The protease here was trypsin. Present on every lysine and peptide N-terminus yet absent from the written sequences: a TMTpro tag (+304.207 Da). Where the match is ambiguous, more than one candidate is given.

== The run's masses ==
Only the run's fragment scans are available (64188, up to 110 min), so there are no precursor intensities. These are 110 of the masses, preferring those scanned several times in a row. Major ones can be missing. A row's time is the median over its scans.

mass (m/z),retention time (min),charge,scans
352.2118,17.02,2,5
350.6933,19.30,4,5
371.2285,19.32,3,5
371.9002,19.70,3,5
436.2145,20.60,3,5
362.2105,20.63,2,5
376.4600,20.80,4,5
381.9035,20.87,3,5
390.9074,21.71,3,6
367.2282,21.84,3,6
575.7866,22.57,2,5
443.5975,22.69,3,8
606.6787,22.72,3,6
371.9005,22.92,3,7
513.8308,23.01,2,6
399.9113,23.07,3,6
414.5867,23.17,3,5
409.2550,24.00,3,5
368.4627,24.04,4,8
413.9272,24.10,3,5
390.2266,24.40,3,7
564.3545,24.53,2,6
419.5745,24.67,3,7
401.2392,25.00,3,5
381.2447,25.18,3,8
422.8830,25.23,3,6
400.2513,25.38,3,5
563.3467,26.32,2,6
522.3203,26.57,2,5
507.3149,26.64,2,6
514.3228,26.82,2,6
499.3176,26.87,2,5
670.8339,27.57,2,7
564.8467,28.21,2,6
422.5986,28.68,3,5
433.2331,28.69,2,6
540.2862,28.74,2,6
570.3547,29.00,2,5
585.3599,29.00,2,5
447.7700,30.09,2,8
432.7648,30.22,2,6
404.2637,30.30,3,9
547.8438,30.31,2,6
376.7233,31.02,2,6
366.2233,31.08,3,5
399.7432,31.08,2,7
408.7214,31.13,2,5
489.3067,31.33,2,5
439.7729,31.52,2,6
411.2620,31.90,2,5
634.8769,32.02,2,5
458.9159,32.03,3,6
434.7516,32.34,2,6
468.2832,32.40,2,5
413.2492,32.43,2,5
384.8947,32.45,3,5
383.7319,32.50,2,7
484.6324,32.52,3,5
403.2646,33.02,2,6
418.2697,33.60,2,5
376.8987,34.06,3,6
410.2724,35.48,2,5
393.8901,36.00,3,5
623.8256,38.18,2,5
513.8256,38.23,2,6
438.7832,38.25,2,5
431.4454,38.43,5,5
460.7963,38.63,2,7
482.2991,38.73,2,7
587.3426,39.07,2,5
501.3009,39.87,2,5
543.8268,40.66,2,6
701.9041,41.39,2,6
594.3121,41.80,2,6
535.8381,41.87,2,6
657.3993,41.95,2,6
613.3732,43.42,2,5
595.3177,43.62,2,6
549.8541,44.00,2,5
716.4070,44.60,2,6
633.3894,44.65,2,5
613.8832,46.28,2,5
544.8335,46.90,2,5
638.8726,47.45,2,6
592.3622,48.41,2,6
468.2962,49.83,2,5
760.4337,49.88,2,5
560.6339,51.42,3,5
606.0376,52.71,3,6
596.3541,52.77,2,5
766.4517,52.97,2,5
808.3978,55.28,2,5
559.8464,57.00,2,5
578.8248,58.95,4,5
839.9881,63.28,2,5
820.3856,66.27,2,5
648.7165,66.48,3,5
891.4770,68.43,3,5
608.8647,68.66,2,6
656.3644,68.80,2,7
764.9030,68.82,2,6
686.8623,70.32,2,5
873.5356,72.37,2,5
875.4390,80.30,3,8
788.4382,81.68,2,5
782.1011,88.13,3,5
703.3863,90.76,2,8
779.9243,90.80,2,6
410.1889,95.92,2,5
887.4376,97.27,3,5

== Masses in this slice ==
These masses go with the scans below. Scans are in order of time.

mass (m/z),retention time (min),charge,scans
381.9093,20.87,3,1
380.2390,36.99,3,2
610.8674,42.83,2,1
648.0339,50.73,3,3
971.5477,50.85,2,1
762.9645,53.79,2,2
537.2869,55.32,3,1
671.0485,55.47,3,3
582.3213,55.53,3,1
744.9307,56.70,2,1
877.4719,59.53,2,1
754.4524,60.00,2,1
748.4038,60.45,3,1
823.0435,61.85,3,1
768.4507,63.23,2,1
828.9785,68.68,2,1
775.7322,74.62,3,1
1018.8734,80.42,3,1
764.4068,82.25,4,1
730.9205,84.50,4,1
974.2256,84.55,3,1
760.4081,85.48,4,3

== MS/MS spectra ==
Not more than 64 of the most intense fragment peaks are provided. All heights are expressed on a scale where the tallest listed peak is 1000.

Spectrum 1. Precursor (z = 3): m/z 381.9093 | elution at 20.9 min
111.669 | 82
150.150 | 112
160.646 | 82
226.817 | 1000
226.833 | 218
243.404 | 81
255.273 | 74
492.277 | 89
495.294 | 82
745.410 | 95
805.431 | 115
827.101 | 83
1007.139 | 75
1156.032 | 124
Assigned peaks: no ion series assigned
Best candidate: unassigned

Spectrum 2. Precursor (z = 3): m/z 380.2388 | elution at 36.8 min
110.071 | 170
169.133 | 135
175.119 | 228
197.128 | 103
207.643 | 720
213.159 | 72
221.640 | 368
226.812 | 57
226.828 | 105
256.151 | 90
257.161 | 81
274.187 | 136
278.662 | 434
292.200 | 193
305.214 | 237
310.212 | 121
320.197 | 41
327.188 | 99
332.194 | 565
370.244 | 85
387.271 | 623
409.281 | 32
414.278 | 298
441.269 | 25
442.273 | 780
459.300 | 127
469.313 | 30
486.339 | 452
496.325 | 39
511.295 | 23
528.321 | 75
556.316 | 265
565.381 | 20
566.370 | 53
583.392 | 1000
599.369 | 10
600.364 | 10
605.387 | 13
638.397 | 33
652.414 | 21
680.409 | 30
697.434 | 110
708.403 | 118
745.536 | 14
Assigned peaks: y(1) at 175.119 | y(2) at 274.187 | y(3) at 387.271 | y(4) at 486.339 | y(5) at 583.392 | y(5)++ at 292.200 | y(6) at 697.434 | b(1) at 442.273 | b(1)++ at 221.640 | b(2) at 556.316 | b(2)++ at 278.662 | b(3)++ at 327.188 | y(2)-NH3 at 257.161 | y(3)-NH3 at 370.244 | y(4)-NH3 at 469.313 | y(5)-NH3 at 566.370 | y(6)-NH3 at 680.409 | a(1) at 414.278 | a(2) at 528.321 | internal PV-CO at 169.133 | internal PV at 197.128 | internal VL at 213.159 | internal PVL at 310.212 | internal PVLV at 409.281 | imm H at 110.071 | cleaved tag at 305.214
Best candidate: HNPVLVR
How sure: high

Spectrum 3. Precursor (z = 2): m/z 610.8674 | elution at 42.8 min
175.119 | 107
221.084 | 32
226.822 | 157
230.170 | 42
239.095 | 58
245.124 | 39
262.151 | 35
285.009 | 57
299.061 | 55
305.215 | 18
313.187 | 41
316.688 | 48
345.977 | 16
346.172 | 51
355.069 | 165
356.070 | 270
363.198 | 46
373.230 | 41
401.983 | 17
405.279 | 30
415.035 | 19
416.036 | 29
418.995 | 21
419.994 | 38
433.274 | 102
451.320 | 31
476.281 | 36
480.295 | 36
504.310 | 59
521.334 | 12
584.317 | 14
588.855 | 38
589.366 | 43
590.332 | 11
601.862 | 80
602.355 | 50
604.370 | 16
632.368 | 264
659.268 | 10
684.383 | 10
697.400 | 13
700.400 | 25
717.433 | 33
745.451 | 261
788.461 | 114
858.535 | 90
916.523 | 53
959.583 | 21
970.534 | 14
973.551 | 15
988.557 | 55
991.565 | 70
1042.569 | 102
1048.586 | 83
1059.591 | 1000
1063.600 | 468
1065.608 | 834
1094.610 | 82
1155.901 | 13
Assigned peaks: y(1) at 175.119 | y(2) at 262.151 | y(3) at 363.198 | y(4) at 476.281 | y(5) at 589.366 | y(7) at 788.461 | b(1) at 433.274 | b(2) at 504.310 | b(3) at 632.368 | b(4) at 745.451 | b(5) at 858.535 | b(6) at 959.583 | y(2)-NH3 at 245.124 | y(3)-NH3 at 346.172 | y(6)-NH3 at 700.400 | a(1) at 405.279 | a(3) at 604.370 | precursor-H2O++ at 601.862 | precursor-NH3++ at 602.355 | internal AQL at 313.187 | cleaved tag at 305.215
Best candidate: QAQLITSR
How sure: high

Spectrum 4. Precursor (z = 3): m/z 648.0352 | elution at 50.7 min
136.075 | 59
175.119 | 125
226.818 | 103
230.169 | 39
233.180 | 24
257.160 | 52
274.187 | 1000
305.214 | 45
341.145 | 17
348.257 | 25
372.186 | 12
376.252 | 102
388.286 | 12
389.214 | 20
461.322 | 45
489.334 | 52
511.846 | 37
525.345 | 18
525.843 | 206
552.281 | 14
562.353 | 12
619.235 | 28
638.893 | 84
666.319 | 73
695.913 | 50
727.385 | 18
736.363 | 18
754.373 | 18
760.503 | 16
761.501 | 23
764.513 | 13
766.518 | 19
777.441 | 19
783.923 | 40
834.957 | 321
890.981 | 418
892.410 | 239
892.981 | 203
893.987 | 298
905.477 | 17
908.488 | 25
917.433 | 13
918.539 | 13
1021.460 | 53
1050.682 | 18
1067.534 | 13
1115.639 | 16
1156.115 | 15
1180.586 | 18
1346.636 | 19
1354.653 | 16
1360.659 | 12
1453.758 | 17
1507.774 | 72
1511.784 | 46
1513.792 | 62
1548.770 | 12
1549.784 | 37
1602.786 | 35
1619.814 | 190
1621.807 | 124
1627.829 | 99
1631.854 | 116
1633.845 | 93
Assigned peaks: y(1) at 175.119 | y(2) at 274.187 | y(3) at 389.214 | y(4) at 552.281 | y(5) at 666.319 | y(7) at 892.410 | y(8) at 1021.460 | y(9) at 1453.758 | y(9)++ at 727.385 | y(10)++ at 783.923 | b(1) at 376.252 | b(2) at 489.334 | b(3)++ at 461.322 | b(4) at 1050.682 | b(4)++ at 525.843 | b(6)++ at 638.893 | b(7)++ at 695.913 | b(8)++ at 777.441 | b(9)++ at 834.957 | y(2)-NH3 at 257.160 | y(3)-NH3 at 372.186 | a(1) at 348.257 | internal PEN at 341.145 | internal KE at 562.353 | internal PENYD at 619.235 | imm Y at 136.075 | cleaved tag at 305.214
Best candidate: ALKEPENYDVR
How sure: high

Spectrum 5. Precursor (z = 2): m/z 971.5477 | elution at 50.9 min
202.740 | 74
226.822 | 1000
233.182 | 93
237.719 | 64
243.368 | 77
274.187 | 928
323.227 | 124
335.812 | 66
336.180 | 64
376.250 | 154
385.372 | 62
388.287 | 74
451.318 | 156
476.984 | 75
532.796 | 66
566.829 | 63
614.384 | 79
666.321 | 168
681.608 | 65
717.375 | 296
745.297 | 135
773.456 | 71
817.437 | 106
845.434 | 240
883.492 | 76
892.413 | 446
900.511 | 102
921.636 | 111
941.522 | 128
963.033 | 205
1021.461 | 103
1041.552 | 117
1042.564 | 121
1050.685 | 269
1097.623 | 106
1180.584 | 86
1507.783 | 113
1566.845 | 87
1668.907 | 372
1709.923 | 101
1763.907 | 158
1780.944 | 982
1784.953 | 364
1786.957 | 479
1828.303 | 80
The same neutral mass as scan 4, in a different charge state and at about the same time. Recurring here: scan 4's b(1), b(4), y(2), y(5), y(7) and y(8).
Assigned peaks: y(2) at 274.187 | y(5) at 666.321 | y(7) at 892.413 | y(8) at 1021.461 | y(10) at 1566.845 | b(1) at 376.250 | b(3) at 921.636 | b(4) at 1050.685 | b(9) at 1668.907 | precursor-NH3++ at 963.033
Best candidate: ALKEPENYDVR
How sure: high

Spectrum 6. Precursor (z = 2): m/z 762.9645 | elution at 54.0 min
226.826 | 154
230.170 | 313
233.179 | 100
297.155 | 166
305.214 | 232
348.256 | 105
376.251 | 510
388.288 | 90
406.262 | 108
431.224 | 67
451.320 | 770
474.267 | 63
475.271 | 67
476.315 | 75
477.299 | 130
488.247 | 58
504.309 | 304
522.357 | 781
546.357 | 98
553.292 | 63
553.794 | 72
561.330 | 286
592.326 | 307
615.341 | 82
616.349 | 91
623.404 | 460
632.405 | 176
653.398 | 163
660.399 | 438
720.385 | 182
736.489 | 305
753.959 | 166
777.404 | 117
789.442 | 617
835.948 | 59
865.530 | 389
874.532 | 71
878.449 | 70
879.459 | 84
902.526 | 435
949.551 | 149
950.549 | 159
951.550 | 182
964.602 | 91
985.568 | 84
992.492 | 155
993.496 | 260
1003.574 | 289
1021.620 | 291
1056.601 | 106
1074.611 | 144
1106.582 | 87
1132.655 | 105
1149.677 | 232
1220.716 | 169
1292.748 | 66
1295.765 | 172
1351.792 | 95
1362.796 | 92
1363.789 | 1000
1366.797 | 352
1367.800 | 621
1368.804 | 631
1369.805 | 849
Assigned peaks: y(1) at 451.320 | y(2) at 522.357 | y(3) at 623.404 | y(4) at 736.489 | y(5) at 865.530 | y(6) at 964.602 | y(7) at 1021.620 | y(8) at 1149.677 | b(1) at 376.251 | b(2) at 504.309 | b(3) at 561.330 | b(4) at 660.399 | b(5) at 789.442 | b(6) at 902.526 | b(7) at 1003.574 | b(8) at 1074.611 | y(8)-NH3 at 1132.655 | b(7)-H2O at 985.568 | b(8)-H2O at 1056.601 | a(1) at 348.256 | a(2) at 476.315 | a(4) at 632.405 | a(6) at 874.532 | precursor-H2O++ at 753.959 | cleaved tag at 305.214
Best candidate: AQGVQ[Deamidated]LTAK
How sure: high

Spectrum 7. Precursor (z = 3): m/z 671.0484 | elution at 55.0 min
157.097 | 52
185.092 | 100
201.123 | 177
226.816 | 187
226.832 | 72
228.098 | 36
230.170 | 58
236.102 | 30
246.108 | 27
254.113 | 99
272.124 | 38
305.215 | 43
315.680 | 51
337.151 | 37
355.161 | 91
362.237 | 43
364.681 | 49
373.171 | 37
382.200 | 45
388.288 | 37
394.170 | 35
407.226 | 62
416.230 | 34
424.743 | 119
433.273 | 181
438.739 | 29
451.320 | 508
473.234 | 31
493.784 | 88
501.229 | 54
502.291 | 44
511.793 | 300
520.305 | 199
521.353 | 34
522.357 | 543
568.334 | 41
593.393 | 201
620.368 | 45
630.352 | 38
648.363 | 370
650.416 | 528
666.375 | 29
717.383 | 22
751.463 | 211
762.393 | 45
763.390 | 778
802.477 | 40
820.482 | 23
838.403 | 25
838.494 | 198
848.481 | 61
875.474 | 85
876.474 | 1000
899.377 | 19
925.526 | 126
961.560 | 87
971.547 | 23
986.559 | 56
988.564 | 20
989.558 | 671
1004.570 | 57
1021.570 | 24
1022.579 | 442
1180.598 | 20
Assigned peaks: y(1) at 451.320 | y(2) at 522.357 | y(3) at 593.393 | y(4) at 650.416 | y(5) at 751.463 | y(6) at 838.494 | y(7) at 925.526 | y(8) at 1022.579 | y(8)++ at 511.793 | y(9)++ at 568.334 | b(1) at 362.237 | b(2) at 433.273 | b(3) at 520.305 | b(4) at 648.363 | b(5) at 763.390 | b(6) at 876.474 | b(7) at 989.558 | y(6)-H2O at 820.482 | y(8)-H2O at 1004.570 | b(3)-H2O at 502.291 | b(4)-H2O at 630.352 | b(7)-H2O at 971.547 | a(4) at 620.368 | a(6) at 848.481 | a(7) at 961.560 | internal PS-CO at 157.097 | internal PS at 185.092 | internal STG-H2O at 228.098 | internal STG at 246.108 | internal PSS-H2O at 254.113 | internal PSS at 272.124 | internal PSST at 373.171 | internal PSSTGA at 501.229 | cleaved tag at 305.215
Best candidate: GASQN[Deamidated]IIPSSTGAAK
How sure: high

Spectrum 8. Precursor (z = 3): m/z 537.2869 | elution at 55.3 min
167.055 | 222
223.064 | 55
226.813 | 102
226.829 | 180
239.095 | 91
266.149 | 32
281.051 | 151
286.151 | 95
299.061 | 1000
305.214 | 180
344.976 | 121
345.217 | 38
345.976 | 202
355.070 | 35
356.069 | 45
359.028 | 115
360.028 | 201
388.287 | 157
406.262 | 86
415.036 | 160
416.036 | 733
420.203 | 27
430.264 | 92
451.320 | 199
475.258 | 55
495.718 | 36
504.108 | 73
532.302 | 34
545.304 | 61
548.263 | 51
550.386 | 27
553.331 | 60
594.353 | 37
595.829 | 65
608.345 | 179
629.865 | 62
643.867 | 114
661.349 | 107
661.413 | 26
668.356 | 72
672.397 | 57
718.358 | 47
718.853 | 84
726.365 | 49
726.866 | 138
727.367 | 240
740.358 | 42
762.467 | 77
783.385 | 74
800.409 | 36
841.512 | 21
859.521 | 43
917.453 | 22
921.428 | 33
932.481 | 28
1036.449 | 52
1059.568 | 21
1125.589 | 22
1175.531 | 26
Assigned peaks: y(3) at 420.203 | y(4) at 548.263 | y(5) at 661.349 | y(7) at 921.428 | y(8) at 1036.449 | b(3)++ at 345.217 | b(5)++ at 475.258 | b(7)++ at 595.829 | y(9)-NH3 at 1175.531 | b(3)-NH3 at 672.397 | b(5)-NH3 at 932.481 | cleaved tag at 305.214
Best candidate: IRDMEIQMNR
How sure: fairly high

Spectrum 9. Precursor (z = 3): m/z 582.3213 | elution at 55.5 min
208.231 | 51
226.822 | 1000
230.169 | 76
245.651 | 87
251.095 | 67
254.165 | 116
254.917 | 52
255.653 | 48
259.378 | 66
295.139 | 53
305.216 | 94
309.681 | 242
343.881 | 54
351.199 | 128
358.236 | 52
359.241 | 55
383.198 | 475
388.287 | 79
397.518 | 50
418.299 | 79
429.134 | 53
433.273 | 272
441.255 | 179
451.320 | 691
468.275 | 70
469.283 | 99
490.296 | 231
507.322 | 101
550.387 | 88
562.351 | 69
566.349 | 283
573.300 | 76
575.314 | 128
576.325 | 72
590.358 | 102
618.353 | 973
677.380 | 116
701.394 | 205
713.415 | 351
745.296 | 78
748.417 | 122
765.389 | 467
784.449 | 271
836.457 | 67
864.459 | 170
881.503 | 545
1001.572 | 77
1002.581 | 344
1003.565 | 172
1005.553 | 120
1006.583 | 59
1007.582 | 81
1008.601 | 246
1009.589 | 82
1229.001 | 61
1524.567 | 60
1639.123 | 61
Assigned peaks: y(1) at 451.320 | y(2) at 566.349 | y(3) at 713.415 | y(4) at 784.449 | y(5) at 881.503 | y(5)++ at 441.255 | b(1) at 433.273 | b(2) at 490.296 | b(3) at 618.353 | b(4) at 765.389 | b(5) at 864.459 | b(4)-CH4SO at 701.394 | a(3) at 590.358 | a(5) at 836.457 | precursor-H2O+++ at 576.325 | cleaved tag at 305.216
Best candidate: QGQM[Oxidation]VPAFDK
How sure: high

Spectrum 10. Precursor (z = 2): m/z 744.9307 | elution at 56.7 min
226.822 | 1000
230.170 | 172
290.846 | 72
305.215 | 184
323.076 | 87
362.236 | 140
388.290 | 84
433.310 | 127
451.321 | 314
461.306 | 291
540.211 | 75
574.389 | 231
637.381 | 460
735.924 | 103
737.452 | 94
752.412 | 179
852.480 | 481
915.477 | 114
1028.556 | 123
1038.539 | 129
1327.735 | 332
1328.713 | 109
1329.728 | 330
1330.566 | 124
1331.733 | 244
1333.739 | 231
Assigned peaks: y(1) at 451.321 | y(3) at 637.381 | y(4) at 752.412 | y(5) at 915.477 | y(6) at 1028.556 | b(1) at 362.236 | b(2) at 461.306 | b(3) at 574.389 | b(4) at 737.452 | b(5) at 852.480 | b(7) at 1038.539 | a(2) at 433.310 | precursor-H2O++ at 735.924 | cleaved tag at 305.215
Best candidate: GVLYN[Deamidated]GEK
How sure: high

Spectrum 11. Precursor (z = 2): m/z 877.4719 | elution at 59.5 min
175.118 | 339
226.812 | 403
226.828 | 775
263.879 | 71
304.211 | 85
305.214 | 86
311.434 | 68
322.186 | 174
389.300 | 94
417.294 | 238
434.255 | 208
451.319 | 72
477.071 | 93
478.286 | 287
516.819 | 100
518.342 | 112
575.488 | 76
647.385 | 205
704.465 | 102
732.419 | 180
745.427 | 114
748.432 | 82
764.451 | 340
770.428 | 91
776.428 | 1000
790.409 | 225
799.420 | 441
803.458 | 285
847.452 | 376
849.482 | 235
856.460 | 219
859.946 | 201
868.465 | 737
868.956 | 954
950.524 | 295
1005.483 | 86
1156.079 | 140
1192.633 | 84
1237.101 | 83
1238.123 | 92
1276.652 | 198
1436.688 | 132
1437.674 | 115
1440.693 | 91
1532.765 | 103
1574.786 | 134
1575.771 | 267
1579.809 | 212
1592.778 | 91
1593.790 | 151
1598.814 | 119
Assigned peaks: y(1) at 175.118 | y(3) at 478.286 | y(10) at 1192.633 | b(1) at 434.255 | b(4) at 732.419 | b(5) at 803.458 | b(6) at 950.524 | b(9) at 1276.652 | b(11) at 1579.809 | b(11)++ at 790.409 | y(8)-NH3 at 1005.483 | precursor-H2O++ at 868.465 | precursor-NH3++ at 868.956 | cleaved tag at 305.214
Best candidate: EQGIAFPNDFRR
How sure: fairly high

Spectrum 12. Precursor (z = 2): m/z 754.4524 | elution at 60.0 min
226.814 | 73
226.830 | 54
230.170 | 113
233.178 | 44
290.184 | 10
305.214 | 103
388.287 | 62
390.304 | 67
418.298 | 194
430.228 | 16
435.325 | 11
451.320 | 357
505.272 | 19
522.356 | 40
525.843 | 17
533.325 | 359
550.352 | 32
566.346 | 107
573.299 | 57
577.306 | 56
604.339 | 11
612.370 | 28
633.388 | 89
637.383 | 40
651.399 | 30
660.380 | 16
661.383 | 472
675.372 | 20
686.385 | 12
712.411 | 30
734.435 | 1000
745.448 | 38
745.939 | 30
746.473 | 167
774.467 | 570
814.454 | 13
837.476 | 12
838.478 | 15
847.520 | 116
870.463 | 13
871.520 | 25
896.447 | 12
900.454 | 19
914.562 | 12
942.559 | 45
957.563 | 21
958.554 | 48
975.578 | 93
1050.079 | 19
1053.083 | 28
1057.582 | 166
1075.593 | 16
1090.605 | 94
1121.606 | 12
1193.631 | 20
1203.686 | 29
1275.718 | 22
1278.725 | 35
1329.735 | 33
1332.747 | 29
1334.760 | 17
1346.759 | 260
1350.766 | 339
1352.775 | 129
Assigned peaks: y(1) at 451.320 | y(2) at 566.346 | y(3) at 637.383 | y(4) at 734.435 | y(5) at 847.520 | y(6) at 975.578 | y(7) at 1090.605 | b(1) at 418.298 | b(2) at 533.325 | b(3) at 661.383 | b(4) at 774.467 | b(5) at 871.520 | b(6) at 942.559 | b(7) at 1057.582 | y(6)-H2O at 957.563 | y(6)-NH3 at 958.554 | a(1) at 390.304 | a(3) at 633.388 | a(4) at 746.473 | a(6) at 914.562 | precursor-H2O++ at 745.448 | precursor-NH3++ at 745.939 | cleaved tag at 305.214
Best candidate: LDQLPADK
How sure: high

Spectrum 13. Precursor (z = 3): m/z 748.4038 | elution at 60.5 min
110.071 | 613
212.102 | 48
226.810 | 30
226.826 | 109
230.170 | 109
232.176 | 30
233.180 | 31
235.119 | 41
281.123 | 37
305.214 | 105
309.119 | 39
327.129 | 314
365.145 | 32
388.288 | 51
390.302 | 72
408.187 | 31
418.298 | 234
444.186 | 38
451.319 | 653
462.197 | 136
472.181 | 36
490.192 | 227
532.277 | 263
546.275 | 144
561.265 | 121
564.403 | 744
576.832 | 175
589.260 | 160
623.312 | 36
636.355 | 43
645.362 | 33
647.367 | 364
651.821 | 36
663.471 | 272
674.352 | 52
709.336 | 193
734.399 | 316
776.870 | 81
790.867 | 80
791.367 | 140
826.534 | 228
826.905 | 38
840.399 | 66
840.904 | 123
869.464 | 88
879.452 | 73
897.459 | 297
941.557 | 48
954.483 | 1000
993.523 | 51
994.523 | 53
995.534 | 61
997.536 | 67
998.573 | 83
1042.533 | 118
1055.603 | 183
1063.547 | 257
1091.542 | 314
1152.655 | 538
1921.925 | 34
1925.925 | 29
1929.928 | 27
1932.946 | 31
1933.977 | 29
Assigned peaks: y(1) at 451.319 | y(2) at 564.403 | y(3) at 663.471 | y(4) at 826.534 | y(5) at 941.557 | y(6) at 998.573 | y(7) at 1055.603 | y(8) at 1152.655 | y(8)++ at 576.832 | y(9)++ at 645.362 | b(1) at 418.298 | b(3) at 647.367 | b(4) at 734.399 | b(5) at 897.459 | b(6) at 954.483 | b(7) at 1091.542 | b(7)++ at 546.275 | b(9)++ at 623.312 | b(10)++ at 651.821 | b(11)++ at 709.336 | b(12)++ at 790.867 | b(13)++ at 840.399 | y(9)-H2O++ at 636.355 | b(5)-H2O at 879.452 | a(1) at 390.302 | a(5) at 869.464 | a(7) at 1063.547 | internal PGG at 212.102 | internal HP at 235.119 | internal PGGD at 327.129 | internal PGGDY at 490.192 | internal PGGDYV at 589.260 | imm H at 110.071 | cleaved tag at 305.214 | b(12)++ isotope at 791.367 | b(13)++ isotope at 840.904
Best candidate: INDSYGHPGGDYVLK
How sure: high

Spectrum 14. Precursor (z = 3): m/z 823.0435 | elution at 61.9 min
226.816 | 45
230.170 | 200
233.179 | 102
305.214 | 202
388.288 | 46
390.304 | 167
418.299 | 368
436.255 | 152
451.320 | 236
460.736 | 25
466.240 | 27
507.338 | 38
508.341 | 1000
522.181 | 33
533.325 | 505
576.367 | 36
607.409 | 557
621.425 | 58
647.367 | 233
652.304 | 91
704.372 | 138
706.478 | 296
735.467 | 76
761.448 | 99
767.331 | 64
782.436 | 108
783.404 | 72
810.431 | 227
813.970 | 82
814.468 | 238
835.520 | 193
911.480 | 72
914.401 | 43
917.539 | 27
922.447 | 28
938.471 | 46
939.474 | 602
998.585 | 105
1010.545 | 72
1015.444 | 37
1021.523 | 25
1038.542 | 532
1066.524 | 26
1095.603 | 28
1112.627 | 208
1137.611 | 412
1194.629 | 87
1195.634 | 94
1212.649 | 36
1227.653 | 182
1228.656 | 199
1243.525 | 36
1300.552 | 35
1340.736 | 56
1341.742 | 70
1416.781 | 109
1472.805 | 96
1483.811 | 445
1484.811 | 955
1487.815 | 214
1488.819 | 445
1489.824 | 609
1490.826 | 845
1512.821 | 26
Assigned peaks: y(3) at 466.240 | y(5) at 652.304 | y(6) at 767.331 | y(7) at 914.401 | y(8) at 1015.444 | y(11) at 1243.525 | y(12) at 1300.552 | b(1) at 436.255 | b(5) at 704.372 | b(7) at 938.471 | b(9) at 1066.524 | cleaved tag at 305.214
Best candidate: MPGGGFSAGTGGGNTFDGEYQR
How sure: fairly high
Apparently also in the isolation window: IDNYEVVGK, charge 2, m/z 822.98; its peaks: y(1) at 451.320 | y(2) at 508.341 | b(2) at 533.325 | y(3) at 607.409 | b(3) at 647.367 | y(4) at 706.478 | b(4) at 810.431 | y(5) at 835.520 | b(5) at 939.474 | y(6) at 998.585 | b(6) at 1038.542 | y(7) at 1112.627 | b(7) at 1137.611 | b(8) at 1194.629 | y(8) at 1227.653

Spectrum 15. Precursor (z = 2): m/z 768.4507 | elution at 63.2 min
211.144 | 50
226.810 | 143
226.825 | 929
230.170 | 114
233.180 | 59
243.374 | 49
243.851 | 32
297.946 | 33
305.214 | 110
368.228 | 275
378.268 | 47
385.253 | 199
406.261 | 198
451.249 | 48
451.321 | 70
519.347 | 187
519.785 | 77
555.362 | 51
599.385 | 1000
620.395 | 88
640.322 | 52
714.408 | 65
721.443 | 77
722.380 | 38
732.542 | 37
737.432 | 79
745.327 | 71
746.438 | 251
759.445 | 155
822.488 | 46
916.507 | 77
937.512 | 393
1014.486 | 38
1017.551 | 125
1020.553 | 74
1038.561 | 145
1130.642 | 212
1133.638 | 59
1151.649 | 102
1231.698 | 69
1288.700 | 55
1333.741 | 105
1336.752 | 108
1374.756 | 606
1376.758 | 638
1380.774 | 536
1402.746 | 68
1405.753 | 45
Assigned peaks: y(3) at 385.253 | y(5) at 599.385 | y(6) at 714.408 | y(8) at 916.507 | y(9) at 1017.551 | y(10) at 1130.642 | b(1) at 406.261 | b(2) at 519.347 | b(3) at 620.395 | b(4) at 721.443 | b(5) at 822.488 | b(6) at 937.512 | b(7) at 1038.561 | b(8) at 1151.649 | y(3)-NH3 at 368.228 | b(7)-H2O at 1020.553 | b(8)-H2O at 1133.638 | a(1) at 378.268 | precursor-H2O++ at 759.445 | internal LP at 211.144 | cleaved tag at 305.214
Best candidate: TITTTDTLPIR
How sure: high

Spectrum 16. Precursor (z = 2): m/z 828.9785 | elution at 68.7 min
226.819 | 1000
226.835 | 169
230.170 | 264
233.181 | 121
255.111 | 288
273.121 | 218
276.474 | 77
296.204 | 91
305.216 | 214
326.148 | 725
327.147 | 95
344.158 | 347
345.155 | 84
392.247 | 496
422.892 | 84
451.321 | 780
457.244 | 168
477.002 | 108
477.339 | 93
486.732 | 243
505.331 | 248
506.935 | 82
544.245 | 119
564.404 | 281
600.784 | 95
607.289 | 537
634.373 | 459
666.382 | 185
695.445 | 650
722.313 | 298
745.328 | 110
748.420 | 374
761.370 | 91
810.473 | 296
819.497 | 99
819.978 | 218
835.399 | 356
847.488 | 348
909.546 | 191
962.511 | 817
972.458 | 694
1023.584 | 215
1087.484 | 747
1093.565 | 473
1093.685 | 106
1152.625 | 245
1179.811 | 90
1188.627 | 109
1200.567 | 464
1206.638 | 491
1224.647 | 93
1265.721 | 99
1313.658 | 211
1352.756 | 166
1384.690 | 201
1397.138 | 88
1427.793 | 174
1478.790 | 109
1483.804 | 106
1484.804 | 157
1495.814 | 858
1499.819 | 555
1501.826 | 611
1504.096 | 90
Assigned peaks: y(1) at 451.321 | y(2) at 564.404 | y(3) at 695.445 | y(4) at 810.473 | y(5) at 909.546 | y(6) at 1023.584 | y(7) at 1152.625 | y(8) at 1265.721 | b(1) at 392.247 | b(2) at 505.331 | b(3) at 634.373 | b(4) at 748.420 | b(5) at 847.488 | b(6) at 962.511 | b(7) at 1093.565 | b(8) at 1206.638 | b(8)-H2O at 1188.627 | a(2) at 477.339 | a(5) at 819.497 | precursor-H2O++ at 819.978 | cleaved tag at 305.216
Best candidate: SIENVDMLK
How sure: high

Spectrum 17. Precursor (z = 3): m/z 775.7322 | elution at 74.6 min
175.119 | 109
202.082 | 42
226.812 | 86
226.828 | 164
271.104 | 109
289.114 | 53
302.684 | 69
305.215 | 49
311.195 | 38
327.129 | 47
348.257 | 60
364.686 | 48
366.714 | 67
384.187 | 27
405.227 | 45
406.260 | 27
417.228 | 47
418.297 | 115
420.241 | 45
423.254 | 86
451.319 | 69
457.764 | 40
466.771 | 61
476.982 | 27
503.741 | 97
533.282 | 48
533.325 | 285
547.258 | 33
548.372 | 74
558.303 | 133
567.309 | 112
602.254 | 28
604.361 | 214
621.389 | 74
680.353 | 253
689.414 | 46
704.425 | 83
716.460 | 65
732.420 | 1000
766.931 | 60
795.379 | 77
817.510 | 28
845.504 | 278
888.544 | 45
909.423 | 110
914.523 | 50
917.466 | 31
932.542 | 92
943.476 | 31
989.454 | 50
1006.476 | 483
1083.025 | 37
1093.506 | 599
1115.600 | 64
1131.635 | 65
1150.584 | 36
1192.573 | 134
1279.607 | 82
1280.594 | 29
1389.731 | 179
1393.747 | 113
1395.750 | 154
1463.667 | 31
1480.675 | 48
Assigned peaks: y(1) at 175.119 | y(3) at 405.227 | y(4) at 533.282 | y(5) at 680.353 | y(6) at 795.379 | y(7) at 909.423 | y(8) at 1006.476 | y(8)++ at 503.741 | y(9) at 1093.506 | y(9)++ at 547.258 | y(10) at 1192.573 | y(11) at 1279.607 | y(13) at 1480.675 | b(1) at 418.297 | b(2) at 533.325 | b(3) at 604.361 | b(4) at 732.420 | b(5) at 845.504 | b(6) at 932.542 | y(8)-NH3 at 989.454 | y(13)-NH3 at 1463.667 | b(6)-H2O at 914.523 | b(8)-H2O at 1115.600 | a(4) at 704.425 | a(5) at 817.510 | internal SN at 202.082 | internal SNS-H2O at 271.104 | internal SNS at 289.114 | internal PND at 327.129 | internal PNDFQ at 602.254 | cleaved tag at 305.215
Best candidate: IDAQISNSVSPNDFQMVR
How sure: high

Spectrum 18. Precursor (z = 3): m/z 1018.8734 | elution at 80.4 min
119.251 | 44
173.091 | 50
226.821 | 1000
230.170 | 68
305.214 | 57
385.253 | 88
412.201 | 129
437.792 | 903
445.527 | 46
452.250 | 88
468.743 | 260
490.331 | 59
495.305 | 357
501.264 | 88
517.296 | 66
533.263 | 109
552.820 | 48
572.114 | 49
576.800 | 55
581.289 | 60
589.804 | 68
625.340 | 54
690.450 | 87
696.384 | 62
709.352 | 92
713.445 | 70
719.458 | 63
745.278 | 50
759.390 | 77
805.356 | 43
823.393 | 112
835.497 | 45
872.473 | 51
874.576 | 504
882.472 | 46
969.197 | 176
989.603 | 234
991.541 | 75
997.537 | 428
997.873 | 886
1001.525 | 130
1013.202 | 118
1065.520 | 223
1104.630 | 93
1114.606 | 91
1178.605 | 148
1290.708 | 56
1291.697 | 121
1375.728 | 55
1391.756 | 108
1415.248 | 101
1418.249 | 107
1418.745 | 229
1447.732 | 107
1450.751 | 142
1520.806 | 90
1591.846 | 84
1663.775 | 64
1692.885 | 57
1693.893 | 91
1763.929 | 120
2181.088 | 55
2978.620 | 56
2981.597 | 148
Assigned peaks: y(3) at 385.253 | y(5) at 874.576 | y(5)++ at 437.792 | y(6) at 989.603 | y(6)++ at 495.305 | y(7) at 1104.630 | y(7)++ at 552.820 | y(8) at 1290.708 | y(9) at 1391.756 | y(9)++ at 696.384 | y(10) at 1520.806 | y(11) at 1591.846 | y(12) at 1692.885 | y(13) at 1763.929 | y(13)++ at 882.472 | b(1) at 452.250 | b(2) at 581.289 | b(3) at 709.352 | b(4) at 823.393 | b(6) at 1065.520 | b(7) at 1178.605 | b(8) at 1291.697 | b(2)-CH4SO at 517.296 | b(4)-CH4SO at 759.390 | b(5)-CH4SO at 872.473 | b(6)-CH4SO at 1001.525 | b(7)-CH4SO at 1114.606 | precursor-CH4SO+++ at 997.537 | precursor-NH3+++ at 1013.202 | internal AT at 173.091 | internal GK at 490.331 | cleaved tag at 305.214 | precursor-CH4SO+++ isotope at 997.873 | y(12) isotope at 1693.893
Best candidate: M[Oxidation]EQNLELLATAETWDN[Deamidated]GKPIR
How sure: high

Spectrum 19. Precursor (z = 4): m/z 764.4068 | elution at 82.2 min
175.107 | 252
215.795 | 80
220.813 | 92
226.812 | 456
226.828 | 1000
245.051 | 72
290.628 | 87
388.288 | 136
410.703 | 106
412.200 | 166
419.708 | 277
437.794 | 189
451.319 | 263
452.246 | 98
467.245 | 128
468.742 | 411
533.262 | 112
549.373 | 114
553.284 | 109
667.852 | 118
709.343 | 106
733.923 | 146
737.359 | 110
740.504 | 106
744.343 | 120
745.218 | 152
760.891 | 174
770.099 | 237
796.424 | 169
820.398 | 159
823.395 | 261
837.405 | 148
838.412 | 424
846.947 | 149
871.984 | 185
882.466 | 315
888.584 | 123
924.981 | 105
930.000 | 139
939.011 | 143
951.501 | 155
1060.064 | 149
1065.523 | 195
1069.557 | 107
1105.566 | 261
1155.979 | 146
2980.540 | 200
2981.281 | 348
Same neutral mass as scan 18, in a different charge state, but 2 min later. Recurring here: that scan's b(1), b(3), b(4), b(6), y(5)++ and y(13)++.
Assigned peaks: y(5)++ at 437.794 | y(10)++ at 760.891 | y(11)++ at 796.424 | y(12)++ at 846.947 | y(13)++ at 882.466 | y(14)++ at 939.011 | y(16)++ at 1060.064 | b(1) at 452.246 | b(3) at 709.343 | b(4) at 823.395 | b(6) at 1065.523 | y(14)-H2O++ at 930.000
Best candidate: M[Oxidation]EQNLELLATAETWDN[Deamidated]GKPIR
How sure: fairly high

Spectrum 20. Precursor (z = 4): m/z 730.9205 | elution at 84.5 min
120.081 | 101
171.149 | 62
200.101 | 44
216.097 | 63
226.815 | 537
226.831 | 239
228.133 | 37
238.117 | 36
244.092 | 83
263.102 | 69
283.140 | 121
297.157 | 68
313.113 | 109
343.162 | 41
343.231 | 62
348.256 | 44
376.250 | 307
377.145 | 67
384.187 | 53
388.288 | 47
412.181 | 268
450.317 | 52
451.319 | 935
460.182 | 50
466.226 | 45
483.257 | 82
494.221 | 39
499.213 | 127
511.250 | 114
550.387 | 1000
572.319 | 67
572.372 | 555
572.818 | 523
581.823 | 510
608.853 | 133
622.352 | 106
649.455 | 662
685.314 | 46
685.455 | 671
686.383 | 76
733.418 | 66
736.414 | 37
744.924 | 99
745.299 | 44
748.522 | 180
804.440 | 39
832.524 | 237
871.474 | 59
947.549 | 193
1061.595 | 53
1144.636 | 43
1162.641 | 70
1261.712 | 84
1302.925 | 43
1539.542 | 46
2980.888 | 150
Assigned peaks: y(1) at 451.319 | y(2) at 550.387 | y(3) at 649.455 | y(4) at 748.522 | b(1) at 376.250 | b(3) at 572.372 | b(4) at 685.455 | b(5) at 832.524 | b(6) at 947.549 | b(7) at 1061.595 | b(8) at 1162.641 | b(9) at 1261.712 | b(8)-H2O at 1144.636 | a(1) at 348.256 | internal NT at 216.097 | internal VQ at 228.133 | internal NE at 244.092 | internal FD at 263.102 | internal PAN at 283.140 | internal NEV at 343.162 | internal FDN at 377.145 | internal PANE at 412.181 | internal PANEV at 511.250 | imm F at 120.081
Best candidate: APVIFDNTVQVSVSPANEVVVK
How sure: high

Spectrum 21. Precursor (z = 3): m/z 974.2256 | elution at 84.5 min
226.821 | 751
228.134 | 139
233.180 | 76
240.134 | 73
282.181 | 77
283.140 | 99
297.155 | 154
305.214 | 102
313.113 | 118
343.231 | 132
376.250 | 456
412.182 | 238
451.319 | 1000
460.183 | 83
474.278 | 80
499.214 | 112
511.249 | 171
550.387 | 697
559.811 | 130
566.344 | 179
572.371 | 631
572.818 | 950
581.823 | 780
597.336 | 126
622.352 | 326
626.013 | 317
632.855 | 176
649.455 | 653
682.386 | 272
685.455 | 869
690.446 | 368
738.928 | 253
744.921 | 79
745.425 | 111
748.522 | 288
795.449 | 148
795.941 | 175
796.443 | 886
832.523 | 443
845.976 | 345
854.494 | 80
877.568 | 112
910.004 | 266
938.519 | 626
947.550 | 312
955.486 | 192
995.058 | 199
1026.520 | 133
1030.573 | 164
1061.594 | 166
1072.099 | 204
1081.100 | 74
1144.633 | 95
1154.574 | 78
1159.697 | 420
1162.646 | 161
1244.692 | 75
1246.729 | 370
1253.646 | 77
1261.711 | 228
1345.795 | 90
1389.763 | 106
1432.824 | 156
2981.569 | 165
The same neutral mass as scan 20, in a different charge state and at about the same time. Recurring here: that scan's b(6), b(7), b(8), b(9), y(1), y(2), y(3) and y(4).
Assigned peaks: y(1) at 451.319 | y(2) at 550.387 | y(3) at 649.455 | y(4) at 748.522 | y(5) at 877.568 | y(8) at 1159.697 | y(9) at 1246.729 | y(10) at 1345.795 | y(11) at 1432.824 | b(1) at 376.250 | b(3) at 572.371 | b(4) at 685.455 | b(5) at 832.523 | b(6) at 947.550 | b(7) at 1061.594 | b(8) at 1162.646 | b(9) at 1261.711 | b(10) at 1389.763 | b(8)-H2O at 1144.633 | b(9)-NH3 at 1244.692 | internal VQ at 228.134 | internal PAN at 283.140 | internal PANE at 412.182 | internal PANEV at 511.249 | cleaved tag at 305.214
Best candidate: APVIFDNTVQVSVSPANEVVVK
How sure: high

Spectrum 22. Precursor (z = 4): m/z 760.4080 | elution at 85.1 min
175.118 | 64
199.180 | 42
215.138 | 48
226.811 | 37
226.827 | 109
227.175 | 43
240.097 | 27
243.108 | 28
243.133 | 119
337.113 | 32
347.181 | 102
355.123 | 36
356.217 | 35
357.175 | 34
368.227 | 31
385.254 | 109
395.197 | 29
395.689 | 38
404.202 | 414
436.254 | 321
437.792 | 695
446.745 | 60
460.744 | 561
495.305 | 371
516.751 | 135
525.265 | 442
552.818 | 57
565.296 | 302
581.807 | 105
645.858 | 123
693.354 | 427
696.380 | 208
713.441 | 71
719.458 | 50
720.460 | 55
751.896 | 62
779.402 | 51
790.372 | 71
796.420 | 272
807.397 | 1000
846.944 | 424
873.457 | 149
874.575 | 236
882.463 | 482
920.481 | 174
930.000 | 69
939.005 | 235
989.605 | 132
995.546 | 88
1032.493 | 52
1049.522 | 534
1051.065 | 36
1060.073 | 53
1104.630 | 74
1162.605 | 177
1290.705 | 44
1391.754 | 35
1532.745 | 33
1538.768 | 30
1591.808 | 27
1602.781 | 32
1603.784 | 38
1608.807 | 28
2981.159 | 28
Against scan 19, the neutral mass is about 16.00 Da lighter. Recurring here: that scan's y(5)++, y(11)++, y(12)++, y(13)++, y(14)++ and y(16)++. Moved by the same mass: that scan's b(1) to 436.254, b(3) to 693.354, b(4) to 807.397, b(6) to 1049.522.
Assigned peaks: y(1) at 175.118 | y(3) at 385.254 | y(5) at 874.575 | y(5)++ at 437.792 | y(6) at 989.605 | y(6)++ at 495.305 | y(7) at 1104.630 | y(7)++ at 552.818 | y(8) at 1290.705 | y(8)++ at 645.858 | y(9) at 1391.754 | y(9)++ at 696.380 | y(11)++ at 796.420 | y(12)++ at 846.944 | y(13)++ at 882.463 | y(14)++ at 939.005 | y(15)++ at 995.546 | y(16)++ at 1060.073 | b(1) at 436.254 | b(2) at 565.296 | b(3) at 693.354 | b(4) at 807.397 | b(5) at 920.481 | b(6) at 1049.522 | b(7) at 1162.605 | y(3)-NH3 at 368.227 | y(10)-H2O++ at 751.896 | y(13)-H2O++ at 873.457 | y(14)-H2O++ at 930.000 | y(16)-H2O++ at 1051.065 | b(4)-NH3 at 790.372 | b(6)-NH3 at 1032.493 | a(4) at 779.402 | internal LL-CO at 199.180 | internal LE-CO at 215.138 | internal LL at 227.175 | internal QN at 243.108 | internal LE at 243.133 | internal LEL at 356.217 | internal NLE at 357.175
Best candidate: MEQNLELLATAETWDN[Deamidated]GKPIR
How sure: high

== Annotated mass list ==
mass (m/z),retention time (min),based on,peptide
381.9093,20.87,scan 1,unlabelled
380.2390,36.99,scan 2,HNPVLVR
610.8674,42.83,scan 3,QAQLITSR
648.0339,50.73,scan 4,ALKEPENYDVR
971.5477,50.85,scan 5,ALKEPENYDVR
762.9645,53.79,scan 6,AQGVQ[Deamidated]LTAK
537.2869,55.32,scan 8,IRDMEIQMNR
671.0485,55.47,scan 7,GASQN[Deamidated]IIPSSTGAAK
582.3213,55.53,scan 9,QGQM[Oxidation]VPAFDK
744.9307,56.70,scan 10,GVLYN[Deamidated]GEK
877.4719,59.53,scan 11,EQGIAFPNDFRR
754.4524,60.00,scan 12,LDQLPADK
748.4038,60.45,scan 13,INDSYGHPGGDYVLK
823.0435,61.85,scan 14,MPGGGFSAGTGGGNTFDGEYQR
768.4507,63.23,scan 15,TITTTDTLPIR
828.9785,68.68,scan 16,SIENVDMLK
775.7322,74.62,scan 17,IDAQISNSVSPNDFQMVR
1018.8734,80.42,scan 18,M[Oxidation]EQNLELLATAETWDN[Deamidated]GKPIR
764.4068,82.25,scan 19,M[Oxidation]EQNLELLATAETWDN[Deamidated]GKPIR
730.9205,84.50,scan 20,APVIFDNTVQVSVSPANEVVVK
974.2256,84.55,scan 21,APVIFDNTVQVSVSPANEVVVK
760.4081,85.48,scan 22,MEQNLELLATAETWDN[Deamidated]GKPIR